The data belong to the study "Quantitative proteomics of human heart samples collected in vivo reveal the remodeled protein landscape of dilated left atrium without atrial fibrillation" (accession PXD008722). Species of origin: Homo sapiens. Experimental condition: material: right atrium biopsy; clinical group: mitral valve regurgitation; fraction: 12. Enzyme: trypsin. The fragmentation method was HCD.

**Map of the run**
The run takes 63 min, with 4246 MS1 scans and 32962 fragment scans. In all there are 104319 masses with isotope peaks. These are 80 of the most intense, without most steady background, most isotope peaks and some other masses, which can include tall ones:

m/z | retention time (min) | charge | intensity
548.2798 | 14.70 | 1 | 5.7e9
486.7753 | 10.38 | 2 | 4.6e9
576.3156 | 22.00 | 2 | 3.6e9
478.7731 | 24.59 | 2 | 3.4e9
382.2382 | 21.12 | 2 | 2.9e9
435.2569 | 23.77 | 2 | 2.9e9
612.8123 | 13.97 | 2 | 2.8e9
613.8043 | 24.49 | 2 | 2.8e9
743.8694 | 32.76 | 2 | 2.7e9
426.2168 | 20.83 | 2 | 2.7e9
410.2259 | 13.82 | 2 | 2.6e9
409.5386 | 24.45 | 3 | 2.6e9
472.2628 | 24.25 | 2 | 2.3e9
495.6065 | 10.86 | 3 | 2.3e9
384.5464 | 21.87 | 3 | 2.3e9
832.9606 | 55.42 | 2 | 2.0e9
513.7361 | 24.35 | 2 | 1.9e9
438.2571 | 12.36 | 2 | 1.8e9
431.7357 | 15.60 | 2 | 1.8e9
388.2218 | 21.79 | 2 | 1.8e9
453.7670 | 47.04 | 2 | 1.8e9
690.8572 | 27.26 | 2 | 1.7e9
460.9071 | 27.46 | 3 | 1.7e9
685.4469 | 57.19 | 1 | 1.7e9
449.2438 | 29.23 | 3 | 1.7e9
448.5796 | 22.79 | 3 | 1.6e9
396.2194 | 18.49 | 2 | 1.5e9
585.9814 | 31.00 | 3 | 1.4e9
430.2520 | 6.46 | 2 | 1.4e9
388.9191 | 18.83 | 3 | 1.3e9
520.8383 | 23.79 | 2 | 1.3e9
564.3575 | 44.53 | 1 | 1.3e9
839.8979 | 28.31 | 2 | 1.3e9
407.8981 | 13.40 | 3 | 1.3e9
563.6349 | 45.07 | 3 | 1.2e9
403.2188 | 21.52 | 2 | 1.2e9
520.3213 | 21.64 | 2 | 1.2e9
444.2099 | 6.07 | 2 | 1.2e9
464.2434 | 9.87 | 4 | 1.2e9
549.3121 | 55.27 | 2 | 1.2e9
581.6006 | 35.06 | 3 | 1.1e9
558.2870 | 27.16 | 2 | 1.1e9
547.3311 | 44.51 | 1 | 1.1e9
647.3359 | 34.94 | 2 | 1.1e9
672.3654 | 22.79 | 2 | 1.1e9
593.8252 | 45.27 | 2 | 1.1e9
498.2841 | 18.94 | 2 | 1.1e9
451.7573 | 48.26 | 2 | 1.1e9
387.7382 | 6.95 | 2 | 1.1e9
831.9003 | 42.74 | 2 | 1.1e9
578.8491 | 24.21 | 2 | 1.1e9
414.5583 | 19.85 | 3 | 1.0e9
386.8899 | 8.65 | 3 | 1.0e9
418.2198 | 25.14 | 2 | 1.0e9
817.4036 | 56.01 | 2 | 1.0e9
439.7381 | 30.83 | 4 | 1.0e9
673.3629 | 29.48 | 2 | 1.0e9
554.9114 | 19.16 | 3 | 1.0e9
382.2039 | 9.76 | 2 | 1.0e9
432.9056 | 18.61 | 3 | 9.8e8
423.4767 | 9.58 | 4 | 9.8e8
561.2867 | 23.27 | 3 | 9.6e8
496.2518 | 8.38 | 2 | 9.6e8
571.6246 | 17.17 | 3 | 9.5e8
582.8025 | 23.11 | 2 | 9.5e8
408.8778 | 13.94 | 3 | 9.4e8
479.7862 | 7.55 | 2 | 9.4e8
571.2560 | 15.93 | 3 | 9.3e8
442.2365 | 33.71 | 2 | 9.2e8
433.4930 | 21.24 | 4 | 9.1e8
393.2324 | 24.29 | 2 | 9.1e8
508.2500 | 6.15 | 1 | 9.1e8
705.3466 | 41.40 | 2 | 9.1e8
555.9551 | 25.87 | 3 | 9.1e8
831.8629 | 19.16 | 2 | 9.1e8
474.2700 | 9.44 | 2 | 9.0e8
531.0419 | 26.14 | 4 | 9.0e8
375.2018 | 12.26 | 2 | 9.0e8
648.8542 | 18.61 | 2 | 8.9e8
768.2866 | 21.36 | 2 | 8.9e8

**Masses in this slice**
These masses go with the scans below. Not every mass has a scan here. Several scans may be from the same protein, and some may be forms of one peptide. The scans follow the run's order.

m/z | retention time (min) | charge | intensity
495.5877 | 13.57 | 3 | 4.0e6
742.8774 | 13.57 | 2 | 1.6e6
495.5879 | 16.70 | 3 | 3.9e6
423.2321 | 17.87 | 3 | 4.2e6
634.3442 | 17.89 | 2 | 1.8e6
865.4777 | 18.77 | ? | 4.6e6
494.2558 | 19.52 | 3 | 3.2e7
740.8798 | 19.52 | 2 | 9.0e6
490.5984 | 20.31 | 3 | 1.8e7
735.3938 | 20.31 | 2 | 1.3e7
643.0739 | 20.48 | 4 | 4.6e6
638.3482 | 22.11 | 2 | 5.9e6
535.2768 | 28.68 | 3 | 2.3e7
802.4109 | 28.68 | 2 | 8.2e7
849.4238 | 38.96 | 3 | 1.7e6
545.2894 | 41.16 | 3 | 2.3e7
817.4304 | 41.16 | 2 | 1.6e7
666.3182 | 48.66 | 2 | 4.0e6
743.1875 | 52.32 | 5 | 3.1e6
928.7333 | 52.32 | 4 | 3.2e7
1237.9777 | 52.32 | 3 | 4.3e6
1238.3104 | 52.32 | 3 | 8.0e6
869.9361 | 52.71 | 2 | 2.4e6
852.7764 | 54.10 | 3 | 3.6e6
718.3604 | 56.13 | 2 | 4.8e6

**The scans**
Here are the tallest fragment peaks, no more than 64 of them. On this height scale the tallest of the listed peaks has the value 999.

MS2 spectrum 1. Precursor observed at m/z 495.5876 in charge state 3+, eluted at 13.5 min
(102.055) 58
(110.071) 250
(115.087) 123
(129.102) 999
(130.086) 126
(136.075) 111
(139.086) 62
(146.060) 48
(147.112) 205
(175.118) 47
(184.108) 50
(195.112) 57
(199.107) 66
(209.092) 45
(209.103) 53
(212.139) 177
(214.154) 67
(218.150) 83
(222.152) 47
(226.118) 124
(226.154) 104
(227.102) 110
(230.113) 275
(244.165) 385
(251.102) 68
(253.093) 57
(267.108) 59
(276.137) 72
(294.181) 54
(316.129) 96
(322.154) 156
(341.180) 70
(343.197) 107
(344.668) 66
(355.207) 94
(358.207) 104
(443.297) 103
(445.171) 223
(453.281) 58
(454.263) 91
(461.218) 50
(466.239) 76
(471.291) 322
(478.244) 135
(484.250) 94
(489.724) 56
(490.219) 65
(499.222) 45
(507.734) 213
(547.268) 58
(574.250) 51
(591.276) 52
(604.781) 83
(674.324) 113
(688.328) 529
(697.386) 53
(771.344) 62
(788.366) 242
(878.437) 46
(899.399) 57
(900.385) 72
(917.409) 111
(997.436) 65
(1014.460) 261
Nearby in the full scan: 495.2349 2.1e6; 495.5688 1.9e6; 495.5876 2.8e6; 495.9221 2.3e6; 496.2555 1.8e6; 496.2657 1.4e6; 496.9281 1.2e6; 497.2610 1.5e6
Putative IDs: {"KTQIPENW[Trp->Kynurenin]EHAK": "90%"}
Source protein: Dystrophin (DMD, P11532)
Peak assignments: immonium E (102.06), immonium H (110.07), y1-H2O (129.10), y1-NH3 (130.09), y1 (147.11), b2-H2O (212.14), y2 (218.15), b3-NH3 (341.18), internal TQI (343.20), y3 (355.21), b3 (358.21), a4 (443.30), b4-H2O (453.28), b4-NH3 (454.26), y4-H2O (466.24), b4 (471.29), y4 (484.25), y8-NH3^2 (499.22), y8^2 (507.73), y5 (674.32), b6 (697.39), y6-NH3 (771.34), y6 (788.37), y7-H2O (899.40), y7-NH3 (900.39), y7 (917.41), y8-NH3 (997.44), y8 (1014.46)

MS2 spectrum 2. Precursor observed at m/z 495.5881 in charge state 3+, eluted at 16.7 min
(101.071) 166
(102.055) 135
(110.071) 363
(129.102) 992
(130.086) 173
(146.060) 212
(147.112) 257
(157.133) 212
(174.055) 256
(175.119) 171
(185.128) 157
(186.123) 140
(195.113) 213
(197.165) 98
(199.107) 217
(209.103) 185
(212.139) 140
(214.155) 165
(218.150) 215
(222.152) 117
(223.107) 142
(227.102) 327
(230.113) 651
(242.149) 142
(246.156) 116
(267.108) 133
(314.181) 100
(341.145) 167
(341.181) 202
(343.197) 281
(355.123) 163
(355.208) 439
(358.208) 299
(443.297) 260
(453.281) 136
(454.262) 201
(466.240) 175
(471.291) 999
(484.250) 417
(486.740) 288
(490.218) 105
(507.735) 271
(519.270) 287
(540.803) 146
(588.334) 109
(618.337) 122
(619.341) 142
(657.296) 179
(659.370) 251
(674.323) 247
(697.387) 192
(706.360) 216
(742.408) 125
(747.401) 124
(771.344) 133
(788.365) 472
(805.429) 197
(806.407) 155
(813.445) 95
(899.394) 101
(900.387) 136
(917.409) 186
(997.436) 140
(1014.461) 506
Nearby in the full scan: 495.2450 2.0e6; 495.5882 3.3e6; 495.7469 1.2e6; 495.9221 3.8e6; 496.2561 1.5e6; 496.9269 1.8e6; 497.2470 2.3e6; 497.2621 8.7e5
The same precursor as scan 1, but 3 min later. Shared peaks include that scan's y2, y3, y4, y5, y6, y7, y8 and y8^2.
Putative IDs: {"KTQIPENW[Trp->Kynurenin]EHAK": "90%"}
Source protein: Dystrophin (DMD, P11532)
Peak assignments: immonium Q (101.07), immonium E (102.06), immonium H (110.07), y1-H2O (129.10), y1-NH3 (130.09), y1 (147.11), internal PE-CO (199.11), internal HA (209.10), b2-H2O (212.14), internal QI-CO (214.16), y2 (218.15), internal PE (227.10), internal TQ (230.11), internal QI (242.15), internal EH (267.11), internal PEN (341.15), b3-NH3 (341.18), internal TQI (343.20), y3 (355.21), b3 (358.21), a4 (443.30), b4-H2O (453.28), b4-NH3 (454.26), y4-H2O (466.24), b4 (471.29), y4 (484.25), y8^2 (507.74), y5-NH3 (657.30), y5 (674.32), b6 (697.39), y6-NH3 (771.34), y6 (788.37), y7-H2O (899.39), y7-NH3 (900.39), y7 (917.41), y8-NH3 (997.44), y8 (1014.46)

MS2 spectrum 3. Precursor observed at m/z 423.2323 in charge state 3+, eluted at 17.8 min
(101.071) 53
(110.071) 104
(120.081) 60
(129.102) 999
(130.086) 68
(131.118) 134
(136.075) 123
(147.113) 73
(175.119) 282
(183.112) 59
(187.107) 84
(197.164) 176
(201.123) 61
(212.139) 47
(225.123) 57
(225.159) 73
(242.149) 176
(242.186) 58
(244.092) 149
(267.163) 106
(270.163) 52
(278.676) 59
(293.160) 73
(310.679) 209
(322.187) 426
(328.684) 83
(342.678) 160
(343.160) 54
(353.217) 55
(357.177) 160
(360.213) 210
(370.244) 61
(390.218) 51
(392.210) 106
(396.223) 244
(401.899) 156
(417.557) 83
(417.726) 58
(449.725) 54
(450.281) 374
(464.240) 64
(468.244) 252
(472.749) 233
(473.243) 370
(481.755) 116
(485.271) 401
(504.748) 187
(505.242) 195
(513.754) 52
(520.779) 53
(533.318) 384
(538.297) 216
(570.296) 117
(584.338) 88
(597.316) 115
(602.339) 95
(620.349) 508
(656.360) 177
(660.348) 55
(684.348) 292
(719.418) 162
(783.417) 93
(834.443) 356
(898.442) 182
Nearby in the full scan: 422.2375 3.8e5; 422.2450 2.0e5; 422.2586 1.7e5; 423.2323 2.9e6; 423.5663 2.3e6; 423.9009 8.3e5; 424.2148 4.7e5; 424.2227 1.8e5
Putative IDs: {"KLQDVSM[Oxidation]KFR": "99%"}
Source protein: Dystrophin (DMD, P11532)
Peak assignments: immonium Q (101.07), immonium F (120.08), y1 (175.12), b2-NH3 (225.16), b2 (242.19), y5-CH4SO^2 (310.68), y2 (322.19), y5^2 (342.68), internal QDV (343.16), b3-NH3 (353.22), internal LQD (357.18), y6-CH4SO^2 (360.21), b3 (370.24), y6^2 (392.21), precursor-CH4SO^3 (401.90), precursor-NH3^3 (417.56), y7-CH4SO^2 (417.73), y7^2 (449.73), y3 (450.28), b4-NH3 (468.24), y8-CH4SO^2 (481.76), b4 (485.27), y8-H2O^2 (504.75), y8-NH3^2 (505.24), y8^2 (513.75), y4-CH4SO (533.32), y9-CH4SO^2 (538.30), y9^2 (570.30), b5 (584.34), y4 (597.32), y5-CH4SO (620.35), y5 (684.35), y6-CH4SO (719.42), y6 (783.42), y7-CH4SO (834.44), y7 (898.44)

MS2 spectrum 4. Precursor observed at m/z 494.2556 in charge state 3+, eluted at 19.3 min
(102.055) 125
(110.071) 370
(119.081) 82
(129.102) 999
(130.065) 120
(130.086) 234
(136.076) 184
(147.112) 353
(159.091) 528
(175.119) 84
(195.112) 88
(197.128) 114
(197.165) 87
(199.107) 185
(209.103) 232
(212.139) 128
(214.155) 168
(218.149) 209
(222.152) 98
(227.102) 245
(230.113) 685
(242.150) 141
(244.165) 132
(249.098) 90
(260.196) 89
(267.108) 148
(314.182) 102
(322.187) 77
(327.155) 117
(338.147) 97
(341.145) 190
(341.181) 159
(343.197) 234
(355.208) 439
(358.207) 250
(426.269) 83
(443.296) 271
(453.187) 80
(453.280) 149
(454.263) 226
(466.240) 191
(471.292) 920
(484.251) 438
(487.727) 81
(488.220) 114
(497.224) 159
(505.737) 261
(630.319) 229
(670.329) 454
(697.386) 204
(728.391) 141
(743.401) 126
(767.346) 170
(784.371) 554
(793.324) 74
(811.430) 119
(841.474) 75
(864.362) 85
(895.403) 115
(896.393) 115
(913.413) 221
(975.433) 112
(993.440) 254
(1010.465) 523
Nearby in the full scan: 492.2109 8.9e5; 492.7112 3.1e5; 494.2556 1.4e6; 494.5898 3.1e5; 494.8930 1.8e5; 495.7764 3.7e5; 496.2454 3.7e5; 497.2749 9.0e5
Relative to scan 1, this peptide measures about 4.00 Da lighter. Recurring here: scan 1's b3, b4, b6, y1, y2, y3 and y4. Shifted by that mass, divided by the ion's charge: scan 1's y5 to 670.33, y6 to 784.37, y7 to 913.41, y8 to 1010.47, y8^2 to 505.74.
Putative IDs: {"KTQIPENWEHAK": "99%"}
Source protein: Dystrophin (DMD, P11532)
Peak assignments: immonium E (102.06), immonium H (110.07), y1-H2O (129.10), y1-NH3 (130.09), y1 (147.11), immonium W (159.09), internal PE-CO (199.11), internal HA (209.10), b2-H2O (212.14), internal QI-CO (214.16), y2 (218.15), internal PE (227.10), internal TQ (230.11), internal QI (242.15), internal EH-H2O (249.10), internal EH (267.11), y5-NH3^2 (327.16), internal EHA (338.15), internal PEN (341.15), b3-NH3 (341.18), internal TQI (343.20), y3 (355.21), b3 (358.21), a4 (443.30), internal WEH (453.19), b4-H2O (453.28), b4-NH3 (454.26), y4-H2O (466.24), b4 (471.29), y4 (484.25), y8-NH3^2 (497.22), y8^2 (505.74), y5 (670.33), b6 (697.39), y6-NH3 (767.35), y6 (784.37), internal PENWEH (793.32), b7 (811.43), y7-H2O (895.40), y7-NH3 (896.39), y7 (913.41), y8-NH3 (993.44), y8 (1010.47)

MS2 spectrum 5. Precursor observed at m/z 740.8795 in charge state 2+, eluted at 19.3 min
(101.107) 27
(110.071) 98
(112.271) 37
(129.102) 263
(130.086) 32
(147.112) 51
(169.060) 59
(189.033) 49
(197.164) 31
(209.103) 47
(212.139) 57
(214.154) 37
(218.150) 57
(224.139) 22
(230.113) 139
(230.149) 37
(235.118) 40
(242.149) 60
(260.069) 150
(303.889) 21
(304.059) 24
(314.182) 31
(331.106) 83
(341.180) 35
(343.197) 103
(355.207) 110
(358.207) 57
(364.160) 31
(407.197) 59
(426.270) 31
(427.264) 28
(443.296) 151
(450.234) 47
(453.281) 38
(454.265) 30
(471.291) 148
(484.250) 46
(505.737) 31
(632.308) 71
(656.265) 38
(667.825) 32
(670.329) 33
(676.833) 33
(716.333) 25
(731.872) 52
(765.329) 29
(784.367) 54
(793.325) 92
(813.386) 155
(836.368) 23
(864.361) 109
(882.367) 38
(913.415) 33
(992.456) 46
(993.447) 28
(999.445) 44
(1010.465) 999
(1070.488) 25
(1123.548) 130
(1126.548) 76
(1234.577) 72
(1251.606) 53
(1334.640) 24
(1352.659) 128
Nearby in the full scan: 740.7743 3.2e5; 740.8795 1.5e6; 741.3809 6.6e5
Same neutral mass as scan 4, in a different charge state and at about the same time. The peaks in common include that scan's y2, y3, y4, y5, y6, y7, y8 and y8^2.
Putative IDs: {"KTQIPENWEHAK": "99%"}
Source protein: Dystrophin (DMD, P11532)
Peak assignments: a1 (101.11), immonium H (110.07), y1-H2O (129.10), y1-NH3 (130.09), y1 (147.11), internal HA (209.10), b2-H2O (212.14), internal QI-CO (214.15), y2 (218.15), internal TQ (230.11), b2 (230.15), internal QI (242.15), b3-NH3 (341.18), internal TQI (343.20), y3 (355.21), b3 (358.21), a4 (443.30), b4-H2O (453.28), b4-NH3 (454.27), b4 (471.29), y4 (484.25), y8^2 (505.74), b10^2 (632.31), internal PENWE (656.27), b11^2 (667.83), y5 (670.33), y11^2 (676.83), precursor-H2O^2 (731.87), y6 (784.37), internal PENWEH (793.33), y7 (913.42), y8-H2O (992.46), y8-NH3 (993.45), y8 (1010.47), y9 (1123.55), b9 (1126.55), y10-NH3 (1234.58), y10 (1251.61), b11 (1334.64), y11 (1352.66)

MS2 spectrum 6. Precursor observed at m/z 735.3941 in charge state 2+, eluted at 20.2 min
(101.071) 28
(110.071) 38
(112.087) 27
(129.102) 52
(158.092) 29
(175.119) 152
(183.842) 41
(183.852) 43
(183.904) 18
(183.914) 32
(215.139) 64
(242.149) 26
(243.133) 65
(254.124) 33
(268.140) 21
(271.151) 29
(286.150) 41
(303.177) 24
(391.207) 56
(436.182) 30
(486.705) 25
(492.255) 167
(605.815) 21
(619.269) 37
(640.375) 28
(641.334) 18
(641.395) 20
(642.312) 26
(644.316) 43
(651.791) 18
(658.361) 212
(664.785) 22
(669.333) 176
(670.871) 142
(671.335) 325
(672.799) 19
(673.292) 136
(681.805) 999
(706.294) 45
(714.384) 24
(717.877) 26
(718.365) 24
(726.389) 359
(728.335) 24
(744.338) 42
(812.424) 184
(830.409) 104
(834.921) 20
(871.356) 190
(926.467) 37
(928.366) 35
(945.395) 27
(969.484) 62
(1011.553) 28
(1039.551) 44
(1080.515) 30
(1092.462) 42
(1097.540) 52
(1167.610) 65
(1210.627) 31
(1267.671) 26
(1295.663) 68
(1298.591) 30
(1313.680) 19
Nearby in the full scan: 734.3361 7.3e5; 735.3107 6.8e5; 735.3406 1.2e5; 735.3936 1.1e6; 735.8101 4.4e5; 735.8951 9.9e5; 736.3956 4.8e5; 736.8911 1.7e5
Putative IDs: {"ELLQRGDNLQQR": "99%"}
Source protein: Dystrophin (DMD, P11532)
Peak assignments: immonium Q (101.07), immonium R-NH3 (112.09), y1-NH3 (158.09), y1 (175.12), a2 (215.14), b2 (243.13), y2-NH3 (286.15), y2 (303.18), y10-NH3^2 (605.82), b5 (640.38), y5-NH3 (641.33), y5 (658.36), y11^2 (670.87), precursor-H2O^2 (726.39), b7 (812.42), y7 (830.41), b8 (926.47), y8-NH3 (969.48), a9 (1011.55), b9 (1039.55), y9-NH3 (1097.54), b10 (1167.61), y10-NH3 (1210.63), a11 (1267.67), b11 (1295.66)

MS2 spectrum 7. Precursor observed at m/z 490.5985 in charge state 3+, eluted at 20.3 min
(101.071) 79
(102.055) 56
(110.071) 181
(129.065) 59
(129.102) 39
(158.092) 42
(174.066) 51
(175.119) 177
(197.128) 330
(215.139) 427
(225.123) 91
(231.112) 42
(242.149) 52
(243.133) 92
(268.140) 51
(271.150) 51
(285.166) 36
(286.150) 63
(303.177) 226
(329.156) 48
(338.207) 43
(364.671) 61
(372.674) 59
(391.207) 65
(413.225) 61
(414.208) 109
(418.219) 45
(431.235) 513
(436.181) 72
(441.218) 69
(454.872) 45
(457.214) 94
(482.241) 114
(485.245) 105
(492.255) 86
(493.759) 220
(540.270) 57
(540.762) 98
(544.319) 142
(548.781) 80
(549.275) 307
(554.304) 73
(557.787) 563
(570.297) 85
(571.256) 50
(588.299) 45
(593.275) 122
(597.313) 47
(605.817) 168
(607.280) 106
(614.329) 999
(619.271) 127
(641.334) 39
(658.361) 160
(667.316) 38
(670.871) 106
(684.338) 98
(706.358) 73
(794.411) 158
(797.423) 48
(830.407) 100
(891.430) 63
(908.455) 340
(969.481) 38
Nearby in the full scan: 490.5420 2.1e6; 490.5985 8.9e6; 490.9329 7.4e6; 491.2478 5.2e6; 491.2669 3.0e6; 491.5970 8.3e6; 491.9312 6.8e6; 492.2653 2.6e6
The same neutral mass as scan 6, in a different charge state and at about the same time. Shared peaks include scan 6's b2, y1, y2, y5, y7 and y11^2.
Putative IDs: {"ELLQRGDNLQQR": "99%"}
Source protein: Dystrophin (DMD, P11532)
Peak assignments: immonium Q (101.07), a1 (102.06), y1-NH3 (158.09), y1 (175.12), a2 (215.14), b2-H2O (225.12), internal LQ (242.15), b2 (243.13), y2-H2O (285.17), y2-NH3 (286.15), y2 (303.18), internal RGD (329.16), b3-H2O (338.21), y3-H2O (413.23), y3-NH3 (414.21), y3 (431.24), internal QRGD (457.21), y8-NH3^2 (485.25), y8^2 (493.76), y4 (544.32), y9-H2O^2 (548.78), y9-NH3^2 (549.28), y9^2 (557.79), y10-NH3^2 (605.82), y10^2 (614.33), y5-NH3 (641.33), y5 (658.36), y11^2 (670.87), b7-H2O (794.41), y7 (830.41), b8-H2O (908.46), y8-NH3 (969.48)

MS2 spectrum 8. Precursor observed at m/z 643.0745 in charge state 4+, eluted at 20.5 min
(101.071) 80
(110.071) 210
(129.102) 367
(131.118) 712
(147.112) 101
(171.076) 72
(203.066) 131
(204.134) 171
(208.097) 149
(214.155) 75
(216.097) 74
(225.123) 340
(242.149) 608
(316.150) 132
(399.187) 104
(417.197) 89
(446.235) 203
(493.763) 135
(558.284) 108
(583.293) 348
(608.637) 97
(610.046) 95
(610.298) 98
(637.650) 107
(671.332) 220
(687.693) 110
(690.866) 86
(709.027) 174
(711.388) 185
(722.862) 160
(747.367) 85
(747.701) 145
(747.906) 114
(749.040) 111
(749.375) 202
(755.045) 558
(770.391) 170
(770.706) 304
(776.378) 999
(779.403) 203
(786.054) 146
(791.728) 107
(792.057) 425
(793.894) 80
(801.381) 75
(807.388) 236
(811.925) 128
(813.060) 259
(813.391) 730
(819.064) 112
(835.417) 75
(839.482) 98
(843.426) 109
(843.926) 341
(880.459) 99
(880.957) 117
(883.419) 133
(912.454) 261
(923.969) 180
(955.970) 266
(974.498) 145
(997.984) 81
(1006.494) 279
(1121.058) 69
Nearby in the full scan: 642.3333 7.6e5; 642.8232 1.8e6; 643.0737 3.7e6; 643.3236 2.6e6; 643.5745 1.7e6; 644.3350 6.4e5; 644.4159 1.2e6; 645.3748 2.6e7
Putative IDs: {"IQSDLTSHEISLEEM[Oxidation]KKHNQGK isolated at M+1": "99%"}
Source protein: Dystrophin (DMD, P11532)
Peak assignments: immonium Q (101.07), immonium H (110.07), y1-H2O (129.10), y1 (147.11), internal SD (203.07), y2 (204.13), a2 (214.16), internal QS (216.10), b2-NH3 (225.12), b2 (242.15), internal SDL (316.15), internal SDLT (417.20), y4 (446.24), y8^2 (493.76), y9^2 (558.28), y5 (583.29), y15^3 (608.64), y16^3 (637.65), y17^3 (671.33), y12-CH4SO^2 (690.87), y18^3 (709.03), y6 (711.39), y12^2 (722.86), y19^3 (747.37), y19^3 13C (747.70), y20^3 (776.38), y13^2 (779.40), y14-CH4SO^2 (811.93), y21^3 (819.06), y14-NH3^2 (835.42), y7 (839.48), y14^2 (843.93), y15-CH4SO^2 (880.46), y15-CH4SO^2 13C (880.96), y15^2 (912.45), y16-CH4SO^2 (923.97), y16^2 (955.97), y17-CH4SO^2 (974.50), y17-NH3^2 (997.98), y17^2 (1006.49)

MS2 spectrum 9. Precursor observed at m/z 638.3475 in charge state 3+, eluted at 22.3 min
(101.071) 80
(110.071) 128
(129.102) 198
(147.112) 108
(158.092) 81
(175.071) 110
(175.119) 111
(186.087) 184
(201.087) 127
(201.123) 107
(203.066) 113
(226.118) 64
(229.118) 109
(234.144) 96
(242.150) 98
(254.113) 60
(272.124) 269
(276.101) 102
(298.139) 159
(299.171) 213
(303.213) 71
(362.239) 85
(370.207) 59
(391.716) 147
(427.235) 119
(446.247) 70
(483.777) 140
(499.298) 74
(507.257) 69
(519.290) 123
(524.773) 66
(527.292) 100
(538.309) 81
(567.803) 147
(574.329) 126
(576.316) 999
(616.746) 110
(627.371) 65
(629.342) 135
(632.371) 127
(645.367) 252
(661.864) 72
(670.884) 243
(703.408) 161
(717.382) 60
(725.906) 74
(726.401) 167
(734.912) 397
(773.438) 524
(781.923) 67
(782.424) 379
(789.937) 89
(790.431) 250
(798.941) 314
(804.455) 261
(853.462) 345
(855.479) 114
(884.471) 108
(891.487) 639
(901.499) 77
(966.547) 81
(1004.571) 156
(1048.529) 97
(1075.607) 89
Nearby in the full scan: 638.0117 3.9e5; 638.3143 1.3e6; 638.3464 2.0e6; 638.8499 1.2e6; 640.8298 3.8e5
Putative IDs: {"DSLQQSSGRIDIIHSKK isolated at M+1": "99%"}
Source protein: Dystrophin (DMD, P11532)
Peak assignments: immonium Q (101.07), immonium H (110.07), y1-H2O (129.10), y1 (147.11), a2 (175.07), b2 (203.07), b3-H2O (298.14), y3 (362.24), internal LQQ (370.21), y4 (499.30), y11^2 (627.37), y12^2 (670.88), y13-H2O^2 (725.91), y13-NH3^2 (726.40), y13^2 (734.91), y14-H2O^2 (789.94), y14-NH3^2 (790.43), y14^2 (798.94), y15^2 (855.48)

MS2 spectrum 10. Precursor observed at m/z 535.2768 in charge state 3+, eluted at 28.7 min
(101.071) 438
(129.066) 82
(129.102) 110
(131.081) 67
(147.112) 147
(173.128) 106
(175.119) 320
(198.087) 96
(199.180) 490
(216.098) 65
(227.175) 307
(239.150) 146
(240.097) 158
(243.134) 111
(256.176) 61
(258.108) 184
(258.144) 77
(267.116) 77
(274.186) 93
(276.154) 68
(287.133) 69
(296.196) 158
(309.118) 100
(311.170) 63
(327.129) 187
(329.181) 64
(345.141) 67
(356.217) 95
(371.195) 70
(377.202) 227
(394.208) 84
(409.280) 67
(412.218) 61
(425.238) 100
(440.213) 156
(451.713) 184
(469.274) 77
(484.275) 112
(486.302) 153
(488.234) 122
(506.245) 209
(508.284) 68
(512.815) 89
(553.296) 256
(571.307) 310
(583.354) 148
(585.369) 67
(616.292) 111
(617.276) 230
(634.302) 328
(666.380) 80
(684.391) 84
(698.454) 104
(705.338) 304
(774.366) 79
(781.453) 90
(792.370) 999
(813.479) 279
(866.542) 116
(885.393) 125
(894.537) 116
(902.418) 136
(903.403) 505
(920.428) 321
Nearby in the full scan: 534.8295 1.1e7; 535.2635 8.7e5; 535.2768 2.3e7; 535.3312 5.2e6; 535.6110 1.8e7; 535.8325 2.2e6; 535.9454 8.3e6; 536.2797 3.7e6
Putative IDs: {"LLEQSIQSAQETEK": "99%"}
Source protein: Dystrophin (DMD, P11532)
Peak assignments: immonium Q (101.07), y1-H2O (129.10), y1 (147.11), internal QS-H2O (198.09), a2 (199.18), internal QS (216.10), b2 (227.18), internal EQ-H2O (240.10), internal LE (243.13), internal EQ (258.11), y2-H2O (258.14), y2 (276.15), internal QSA (287.13), internal QSI-H2O (311.17), internal EQS-H2O (327.13), internal QSI (329.18), internal EQS (345.14), b3 (356.22), y3 (377.20), y8-H2O^2 (451.71), b4 (484.28), y4-H2O (488.23), y4 (506.25), b5-H2O (553.30), b5 (571.31), y5-H2O (616.29), y5-NH3 (617.28), y5 (634.30), b6-H2O (666.38), b6 (684.39), y6 (705.34), y7-H2O (774.37), y7 (792.37), y8-H2O (902.42), y8-NH3 (903.40), y8 (920.43)
Likely co-fragmented peptide: VRDIVPTLR (2+, m/z 534.83): y1 (175.12), b2 (256.18), y4 (486.30), b5 (583.35), y5 (585.37), y6 (698.45), b7 (781.45), y7 (813.48), b8 (894.54)

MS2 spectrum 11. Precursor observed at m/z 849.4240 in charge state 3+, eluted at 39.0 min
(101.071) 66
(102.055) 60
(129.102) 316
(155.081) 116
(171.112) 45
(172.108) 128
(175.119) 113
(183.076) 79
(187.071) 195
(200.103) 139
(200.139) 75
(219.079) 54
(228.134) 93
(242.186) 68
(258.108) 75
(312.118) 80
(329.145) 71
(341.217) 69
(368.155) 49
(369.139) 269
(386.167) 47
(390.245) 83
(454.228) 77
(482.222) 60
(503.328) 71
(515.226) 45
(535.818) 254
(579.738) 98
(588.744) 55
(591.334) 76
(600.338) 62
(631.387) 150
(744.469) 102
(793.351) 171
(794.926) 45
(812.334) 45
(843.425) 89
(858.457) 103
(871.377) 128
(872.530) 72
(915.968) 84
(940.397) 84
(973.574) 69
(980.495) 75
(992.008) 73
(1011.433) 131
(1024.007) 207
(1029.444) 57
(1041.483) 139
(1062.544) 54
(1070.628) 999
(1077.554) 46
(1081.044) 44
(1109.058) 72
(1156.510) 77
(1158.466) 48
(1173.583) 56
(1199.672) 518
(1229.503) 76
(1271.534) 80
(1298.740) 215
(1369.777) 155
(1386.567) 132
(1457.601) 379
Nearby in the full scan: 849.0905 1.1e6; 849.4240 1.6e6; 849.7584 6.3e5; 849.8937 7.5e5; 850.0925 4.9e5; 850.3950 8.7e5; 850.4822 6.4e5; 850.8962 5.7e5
Putative IDs: {"QAEGLSEDGAAM[Oxidation]AVEPTQIQLSKR isolated at M+1": "99%"}
Source protein: Dystrophin (DMD, P11532)
Peak assignments: a1 (101.07), immonium E (102.06), internal GL (171.11), a2 (172.11), y1 (175.12), b2-NH3 (183.08), internal EG (187.07), b2 (200.10), internal AM[Oxidation] (219.08), internal AEG (258.11), b3-NH3 (312.12), b3 (329.15), b4-H2O (368.16), b4-NH3 (369.14), b4 (386.17), y3 (390.25), b5-NH3 (482.22), y4 (503.33), y9^2 (535.82), y10-H2O^2 (591.33), y10^2 (600.34), y5 (631.39), y6 (744.47), b8-H2O (812.33), y16^2 (858.46), y7 (872.53), y17^2 (915.97), b10-H2O (940.40), y8 (973.57), y18^2 (980.50), y19-CH4SO^2 (992.01), b11-H2O (1011.43), y19^2 (1024.01), b11 (1029.44), y9 (1070.63), y21^2 (1109.06), b12-H2O (1158.47), y22^2 (1173.58), y10 (1199.67), b13-H2O (1229.50), y11 (1298.74), y12 (1369.78)

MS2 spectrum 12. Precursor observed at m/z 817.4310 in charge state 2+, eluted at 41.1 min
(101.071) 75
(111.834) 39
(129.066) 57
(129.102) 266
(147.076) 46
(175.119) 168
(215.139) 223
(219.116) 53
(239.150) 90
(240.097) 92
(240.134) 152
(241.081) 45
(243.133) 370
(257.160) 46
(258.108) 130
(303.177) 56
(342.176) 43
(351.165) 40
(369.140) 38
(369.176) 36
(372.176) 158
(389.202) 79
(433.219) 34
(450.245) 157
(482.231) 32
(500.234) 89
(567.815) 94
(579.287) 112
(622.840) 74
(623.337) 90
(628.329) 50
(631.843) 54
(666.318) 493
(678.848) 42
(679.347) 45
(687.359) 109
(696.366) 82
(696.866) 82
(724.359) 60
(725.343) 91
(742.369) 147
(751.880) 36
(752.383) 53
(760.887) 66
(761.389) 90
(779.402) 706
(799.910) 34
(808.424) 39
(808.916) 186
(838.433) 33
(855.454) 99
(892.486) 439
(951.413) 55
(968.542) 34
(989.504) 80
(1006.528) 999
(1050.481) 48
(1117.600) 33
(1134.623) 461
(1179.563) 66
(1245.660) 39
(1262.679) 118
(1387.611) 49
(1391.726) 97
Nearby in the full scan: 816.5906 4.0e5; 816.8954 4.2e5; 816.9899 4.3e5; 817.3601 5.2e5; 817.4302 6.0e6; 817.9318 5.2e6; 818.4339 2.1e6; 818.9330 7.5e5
Putative IDs: {"LEEQKNILSEFQR": "99%"}
Source protein: Dystrophin (DMD, P11532)
Peak assignments: immonium Q (101.07), y1 (175.12), a2 (215.14), internal EQ-H2O (240.10), b2 (243.13), internal QK (257.16), internal EQ (258.11), y2 (303.18), b3 (372.18), y3-NH3 (433.22), y3 (450.25), b4 (500.23), y9^2 (567.82), y4 (579.29), y10-H2O^2 (622.84), y10-NH3^2 (623.34), b5 (628.33), y10^2 (631.84), y5 (666.32), y11-H2O^2 (687.36), y11^2 (696.37), y11^2 13C (696.87), b6-H2O (724.36), b6-NH3 (725.34), b6 (742.37), y12-H2O^2 (751.88), y12-H2O^2 13C (752.38), y12^2 (760.89), y6-H2O (761.39), y6 (779.40), precursor-H2O^2 (808.42), precursor-NH3^2 (808.92), b7-NH3 (838.43), b7 (855.45), y7 (892.49), b8 (968.54), y8-NH3 (989.50), y8 (1006.53), y9-NH3 (1117.60), y9 (1134.62), y10-NH3 (1245.66), y10 (1262.68), y11 (1391.73)

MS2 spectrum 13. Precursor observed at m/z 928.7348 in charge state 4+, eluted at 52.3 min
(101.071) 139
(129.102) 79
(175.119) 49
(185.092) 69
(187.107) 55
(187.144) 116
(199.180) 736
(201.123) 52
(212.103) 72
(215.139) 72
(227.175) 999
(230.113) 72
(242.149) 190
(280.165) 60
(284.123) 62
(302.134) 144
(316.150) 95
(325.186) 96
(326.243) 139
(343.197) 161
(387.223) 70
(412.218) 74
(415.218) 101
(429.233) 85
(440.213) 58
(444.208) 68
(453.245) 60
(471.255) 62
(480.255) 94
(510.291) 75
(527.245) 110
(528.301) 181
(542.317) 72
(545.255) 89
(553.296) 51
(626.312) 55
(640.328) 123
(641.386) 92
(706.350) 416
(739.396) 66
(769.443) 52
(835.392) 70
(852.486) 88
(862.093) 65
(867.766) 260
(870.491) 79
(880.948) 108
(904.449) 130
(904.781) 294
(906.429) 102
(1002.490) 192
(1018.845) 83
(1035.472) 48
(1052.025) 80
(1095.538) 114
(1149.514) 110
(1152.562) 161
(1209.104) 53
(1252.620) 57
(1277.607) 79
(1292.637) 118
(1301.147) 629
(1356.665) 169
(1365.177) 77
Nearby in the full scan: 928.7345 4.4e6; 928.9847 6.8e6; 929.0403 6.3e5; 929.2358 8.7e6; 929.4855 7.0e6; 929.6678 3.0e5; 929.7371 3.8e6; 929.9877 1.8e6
Putative IDs: {"LLVSDIQTIQPSLNSVNEGGQKIKNEAEPEFASR": "99%"}
Source protein: Dystrophin (DMD, P11532)
Peak assignments: immonium Q (101.07), y1 (175.12), internal PS (185.09), internal VS (187.11), internal TI-CO (187.14), a2 (199.18), internal SL (201.12), internal QT-H2O (212.10), internal TI (215.14), b2 (227.18), internal QT (230.11), internal IQ (242.15), internal VSD-H2O (284.12), internal VSD (302.13), internal SDI (316.15), internal IQT-H2O (325.19), b3 (326.24), internal IQT (343.20), internal PSLN (412.22), internal LVSD (415.22), internal SDIQ (444.21), internal QTIQ (471.26), y4 (480.26), b5-H2O (510.29), b5 (528.30), b6 (641.39), y6 (706.35), b7 (769.44), y7 (835.39), b8-H2O (852.49), y24^3 (867.77), b8 (870.49), y16^2 (880.95), y8 (906.43), y18^2 (1002.49), y9 (1035.47), y19^2 (1052.03), y20^2 (1095.54), y10 (1149.51), y21^2 (1152.56), y22^2 (1209.10), y23^2 (1252.62), y11 (1277.61), y24-NH3^2 (1292.64), y24^2 (1301.15), y25-NH3^2 (1356.67), y25^2 (1365.18)

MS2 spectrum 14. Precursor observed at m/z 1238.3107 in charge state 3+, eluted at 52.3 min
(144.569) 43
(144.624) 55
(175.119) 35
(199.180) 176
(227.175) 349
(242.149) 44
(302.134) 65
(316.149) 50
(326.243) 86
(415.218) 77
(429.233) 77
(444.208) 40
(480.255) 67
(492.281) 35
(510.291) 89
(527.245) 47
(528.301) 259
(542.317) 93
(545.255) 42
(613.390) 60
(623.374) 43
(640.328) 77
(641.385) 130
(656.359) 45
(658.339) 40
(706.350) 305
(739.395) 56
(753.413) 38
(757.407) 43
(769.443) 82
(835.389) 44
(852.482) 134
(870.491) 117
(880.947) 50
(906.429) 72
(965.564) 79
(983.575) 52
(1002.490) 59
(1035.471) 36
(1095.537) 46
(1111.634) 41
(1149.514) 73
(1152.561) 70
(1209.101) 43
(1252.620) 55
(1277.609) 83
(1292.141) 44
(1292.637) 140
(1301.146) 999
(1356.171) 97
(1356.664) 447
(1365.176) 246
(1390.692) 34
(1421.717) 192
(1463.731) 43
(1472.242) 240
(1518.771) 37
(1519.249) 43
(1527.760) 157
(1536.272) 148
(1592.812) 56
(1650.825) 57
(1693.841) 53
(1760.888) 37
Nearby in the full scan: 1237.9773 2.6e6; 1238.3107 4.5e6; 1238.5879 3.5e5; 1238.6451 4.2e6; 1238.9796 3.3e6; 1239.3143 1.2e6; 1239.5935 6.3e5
Putative IDs: {"LLVSDIQTIQPSLNSVNEGGQKIKNEAEPEFASR isolated at M+1": "99%"}
Source protein: Dystrophin (DMD, P11532)
Peak assignments: y1 (175.12), a2 (199.18), b2 (227.18), internal IQ (242.15), internal VSD (302.13), internal SDI (316.15), b3 (326.24), internal LVSD (415.22), internal SDIQ (444.21), y4 (480.26), b5-H2O (510.29), b5 (528.30), a6 (613.39), b6-H2O (623.37), b6 (641.39), y6 (706.35), b7 (769.44), y7 (835.39), b8-H2O (852.48), b8 (870.49), y16^2 (880.95), y8 (906.43), b9-H2O (965.56), b9 (983.58), y18^2 (1002.49), y9 (1035.47), y20^2 (1095.54), b10 (1111.63), y10 (1149.51), y21^2 (1152.56), y22^2 (1209.10), y23^2 (1252.62), y11 (1277.61), y24-H2O^2 (1292.14), y24-NH3^2 (1292.64), y24^2 (1301.15), y25-H2O^2 (1356.17), y25-NH3^2 (1356.66), y25^2 (1365.18), y12 (1390.69), y26^2 (1421.72), y27-NH3^2 (1463.73), y27^2 (1472.24), y28-NH3^2 (1527.76), y28^2 (1536.27), y29^2 (1592.81), y31^2 (1693.84), y16 (1760.89)

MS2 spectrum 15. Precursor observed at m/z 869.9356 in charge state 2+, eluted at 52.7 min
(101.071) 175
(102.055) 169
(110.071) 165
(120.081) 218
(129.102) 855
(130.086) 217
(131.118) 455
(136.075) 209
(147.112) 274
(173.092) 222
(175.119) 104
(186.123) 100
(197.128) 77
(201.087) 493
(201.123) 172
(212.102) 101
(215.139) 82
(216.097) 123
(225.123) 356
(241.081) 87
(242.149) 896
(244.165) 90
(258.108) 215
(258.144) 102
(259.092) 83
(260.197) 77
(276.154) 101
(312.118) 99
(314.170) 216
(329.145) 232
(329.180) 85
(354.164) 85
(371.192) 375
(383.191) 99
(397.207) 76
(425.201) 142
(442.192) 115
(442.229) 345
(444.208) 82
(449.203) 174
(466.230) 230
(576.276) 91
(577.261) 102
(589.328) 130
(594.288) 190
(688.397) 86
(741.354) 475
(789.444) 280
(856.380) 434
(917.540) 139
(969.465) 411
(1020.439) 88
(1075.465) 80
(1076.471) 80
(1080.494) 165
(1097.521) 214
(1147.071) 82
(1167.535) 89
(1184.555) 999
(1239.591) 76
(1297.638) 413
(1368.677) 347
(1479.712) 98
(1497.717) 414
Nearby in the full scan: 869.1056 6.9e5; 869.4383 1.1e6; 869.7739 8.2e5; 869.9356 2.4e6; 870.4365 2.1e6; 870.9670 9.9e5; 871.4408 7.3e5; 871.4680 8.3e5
Putative IDs: {"LQEALSQLDFQW[Trp->Kynurenin]EK": "90%"}
Source protein: Dystrophin (DMD, P11532)
Peak assignments: immonium Q (101.07), immonium E (102.06), immonium F (120.08), y1-H2O (129.10), y1-NH3 (130.09), y1 (147.11), internal EA-CO (173.09), internal EA (201.09), internal LS (201.12), internal SQ (216.10), b2-NH3 (225.12), b2 (242.15), internal QE (258.11), y2-H2O (258.14), y2 (276.15), internal EAL (314.17), internal QEA (329.15), internal LSQ (329.18), b3-NH3 (354.16), b3 (371.19), b4-NH3 (425.20), b4 (442.23), internal SQLD (444.21), y3-NH3 (449.20), y3 (466.23), y4-H2O (576.28), y4-NH3 (577.26), y4 (594.29), y5 (741.35), y6 (856.38), y7 (969.47), y8-NH3 (1080.49), y8 (1097.52), y9-NH3 (1167.54), y9 (1184.56), y10 (1297.64), y11 (1368.68), y12-H2O (1479.71), y12 (1497.72)

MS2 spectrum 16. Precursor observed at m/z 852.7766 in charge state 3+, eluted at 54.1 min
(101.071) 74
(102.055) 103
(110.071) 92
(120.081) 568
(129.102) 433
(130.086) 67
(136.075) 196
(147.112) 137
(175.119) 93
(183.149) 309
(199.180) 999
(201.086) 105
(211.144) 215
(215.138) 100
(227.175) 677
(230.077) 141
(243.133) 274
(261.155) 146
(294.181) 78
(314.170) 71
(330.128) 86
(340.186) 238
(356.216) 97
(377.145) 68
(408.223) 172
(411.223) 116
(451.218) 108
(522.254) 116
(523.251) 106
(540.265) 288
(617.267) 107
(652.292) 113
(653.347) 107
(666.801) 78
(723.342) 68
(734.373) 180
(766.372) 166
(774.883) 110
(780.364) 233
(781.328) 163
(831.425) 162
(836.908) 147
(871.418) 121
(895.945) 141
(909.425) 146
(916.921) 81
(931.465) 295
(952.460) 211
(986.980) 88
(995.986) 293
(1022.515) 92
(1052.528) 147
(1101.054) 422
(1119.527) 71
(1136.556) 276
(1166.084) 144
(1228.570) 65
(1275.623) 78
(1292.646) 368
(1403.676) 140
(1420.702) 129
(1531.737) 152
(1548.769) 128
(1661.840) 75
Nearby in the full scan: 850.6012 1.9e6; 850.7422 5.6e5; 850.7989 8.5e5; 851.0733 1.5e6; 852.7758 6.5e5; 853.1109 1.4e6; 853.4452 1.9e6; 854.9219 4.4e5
Putative IDs: {"LLEPLEAEIQQGVNLKEEDFNK": "99%"}
Source protein: Dystrophin (DMD, P11532)
Peak assignments: immonium Q (101.07), immonium E (102.06), immonium F (120.08), y1-H2O (129.10), y1-NH3 (130.09), y1 (147.11), internal PL-CO (183.15), a2 (199.18), internal EA (201.09), internal PL (211.14), internal LE-CO (215.14), b2 (227.18), internal LE (243.13), y2 (261.16), internal LEA (314.17), internal EAE (330.13), internal LEP (340.19), b3 (356.22), internal DFN (377.15), y3 (408.22), internal PLEA (411.22), y4 (523.25), internal PLEAE (540.27), y5 (652.29), internal PLEAEI (653.35), y19^3 (734.37), y13-NH3^2 (766.37), y13^2 (774.88), y6 (781.33), y14^2 (831.43), y15^2 (895.95), y7 (909.43), y16^2 (931.47), y17-H2O^2 (986.98), y17^2 (995.99), y8 (1022.52), y18^2 (1052.53), y19^2 (1101.05), y9-NH3 (1119.53), y9 (1136.56), y11-NH3 (1275.62), y11 (1292.65), y12-NH3 (1403.68), y12 (1420.70), y13-NH3 (1531.74), y13 (1548.77), y14 (1661.84)

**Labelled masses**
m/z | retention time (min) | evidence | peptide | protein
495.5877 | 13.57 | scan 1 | KTQIPENW[Trp->Kynurenin]EHAK | DMD
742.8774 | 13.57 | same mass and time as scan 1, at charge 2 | KTQIPENW[Trp->Kynurenin]EHAK | DMD
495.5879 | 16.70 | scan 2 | KTQIPENW[Trp->Kynurenin]EHAK | DMD
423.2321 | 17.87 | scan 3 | KLQDVSM[Oxidation]KFR | DMD
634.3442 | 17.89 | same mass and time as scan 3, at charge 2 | KLQDVSM[Oxidation]KFR | DMD
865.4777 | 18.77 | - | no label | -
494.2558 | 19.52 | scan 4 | KTQIPENWEHAK | DMD
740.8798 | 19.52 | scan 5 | KTQIPENWEHAK | DMD
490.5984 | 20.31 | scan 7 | ELLQRGDNLQQR | DMD
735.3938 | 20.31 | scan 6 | ELLQRGDNLQQR | DMD
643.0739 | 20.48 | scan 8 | IQSDLTSHEISLEEM[Oxidation]KKHNQGK isolated at M+1 | DMD
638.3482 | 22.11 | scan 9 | DSLQQSSGRIDIIHSKK isolated at M+1 | DMD
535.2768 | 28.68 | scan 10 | LLEQSIQSAQETEK | DMD
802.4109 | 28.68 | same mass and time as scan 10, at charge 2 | LLEQSIQSAQETEK | DMD
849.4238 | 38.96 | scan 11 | QAEGLSEDGAAM[Oxidation]AVEPTQIQLSKR isolated at M+1 | DMD
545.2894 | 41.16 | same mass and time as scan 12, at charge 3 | LEEQKNILSEFQR | DMD
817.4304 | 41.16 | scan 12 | LEEQKNILSEFQR | DMD
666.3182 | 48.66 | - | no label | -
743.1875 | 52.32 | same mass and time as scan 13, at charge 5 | LLVSDIQTIQPSLNSVNEGGQKIKNEAEPEFASR | DMD
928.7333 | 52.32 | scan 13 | LLVSDIQTIQPSLNSVNEGGQKIKNEAEPEFASR | DMD
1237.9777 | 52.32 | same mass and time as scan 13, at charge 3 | LLVSDIQTIQPSLNSVNEGGQKIKNEAEPEFASR | DMD
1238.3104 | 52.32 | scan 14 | LLVSDIQTIQPSLNSVNEGGQKIKNEAEPEFASR isolated at M+1 | DMD
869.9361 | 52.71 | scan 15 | LQEALSQLDFQW[Trp->Kynurenin]EK | DMD
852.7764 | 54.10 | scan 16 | LLEPLEAEIQQGVNLKEEDFNK | DMD
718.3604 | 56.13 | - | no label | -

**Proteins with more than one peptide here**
- Scans 1, 2, 3, 4, 5, 6, 7, 8, 9, 10, 11, 12, 13, 14, 15 and 16: 11 peptides of Dystrophin (DMD, P11532). These scans cover residues 1093-1126, 1364-1377, 1413-1434, 1450-1459, 1793-1814, 1826-1837, 1932-1955, 2043-2059, 2074-2087, 2129-2140 and 2206-2218 of its 3685 residues.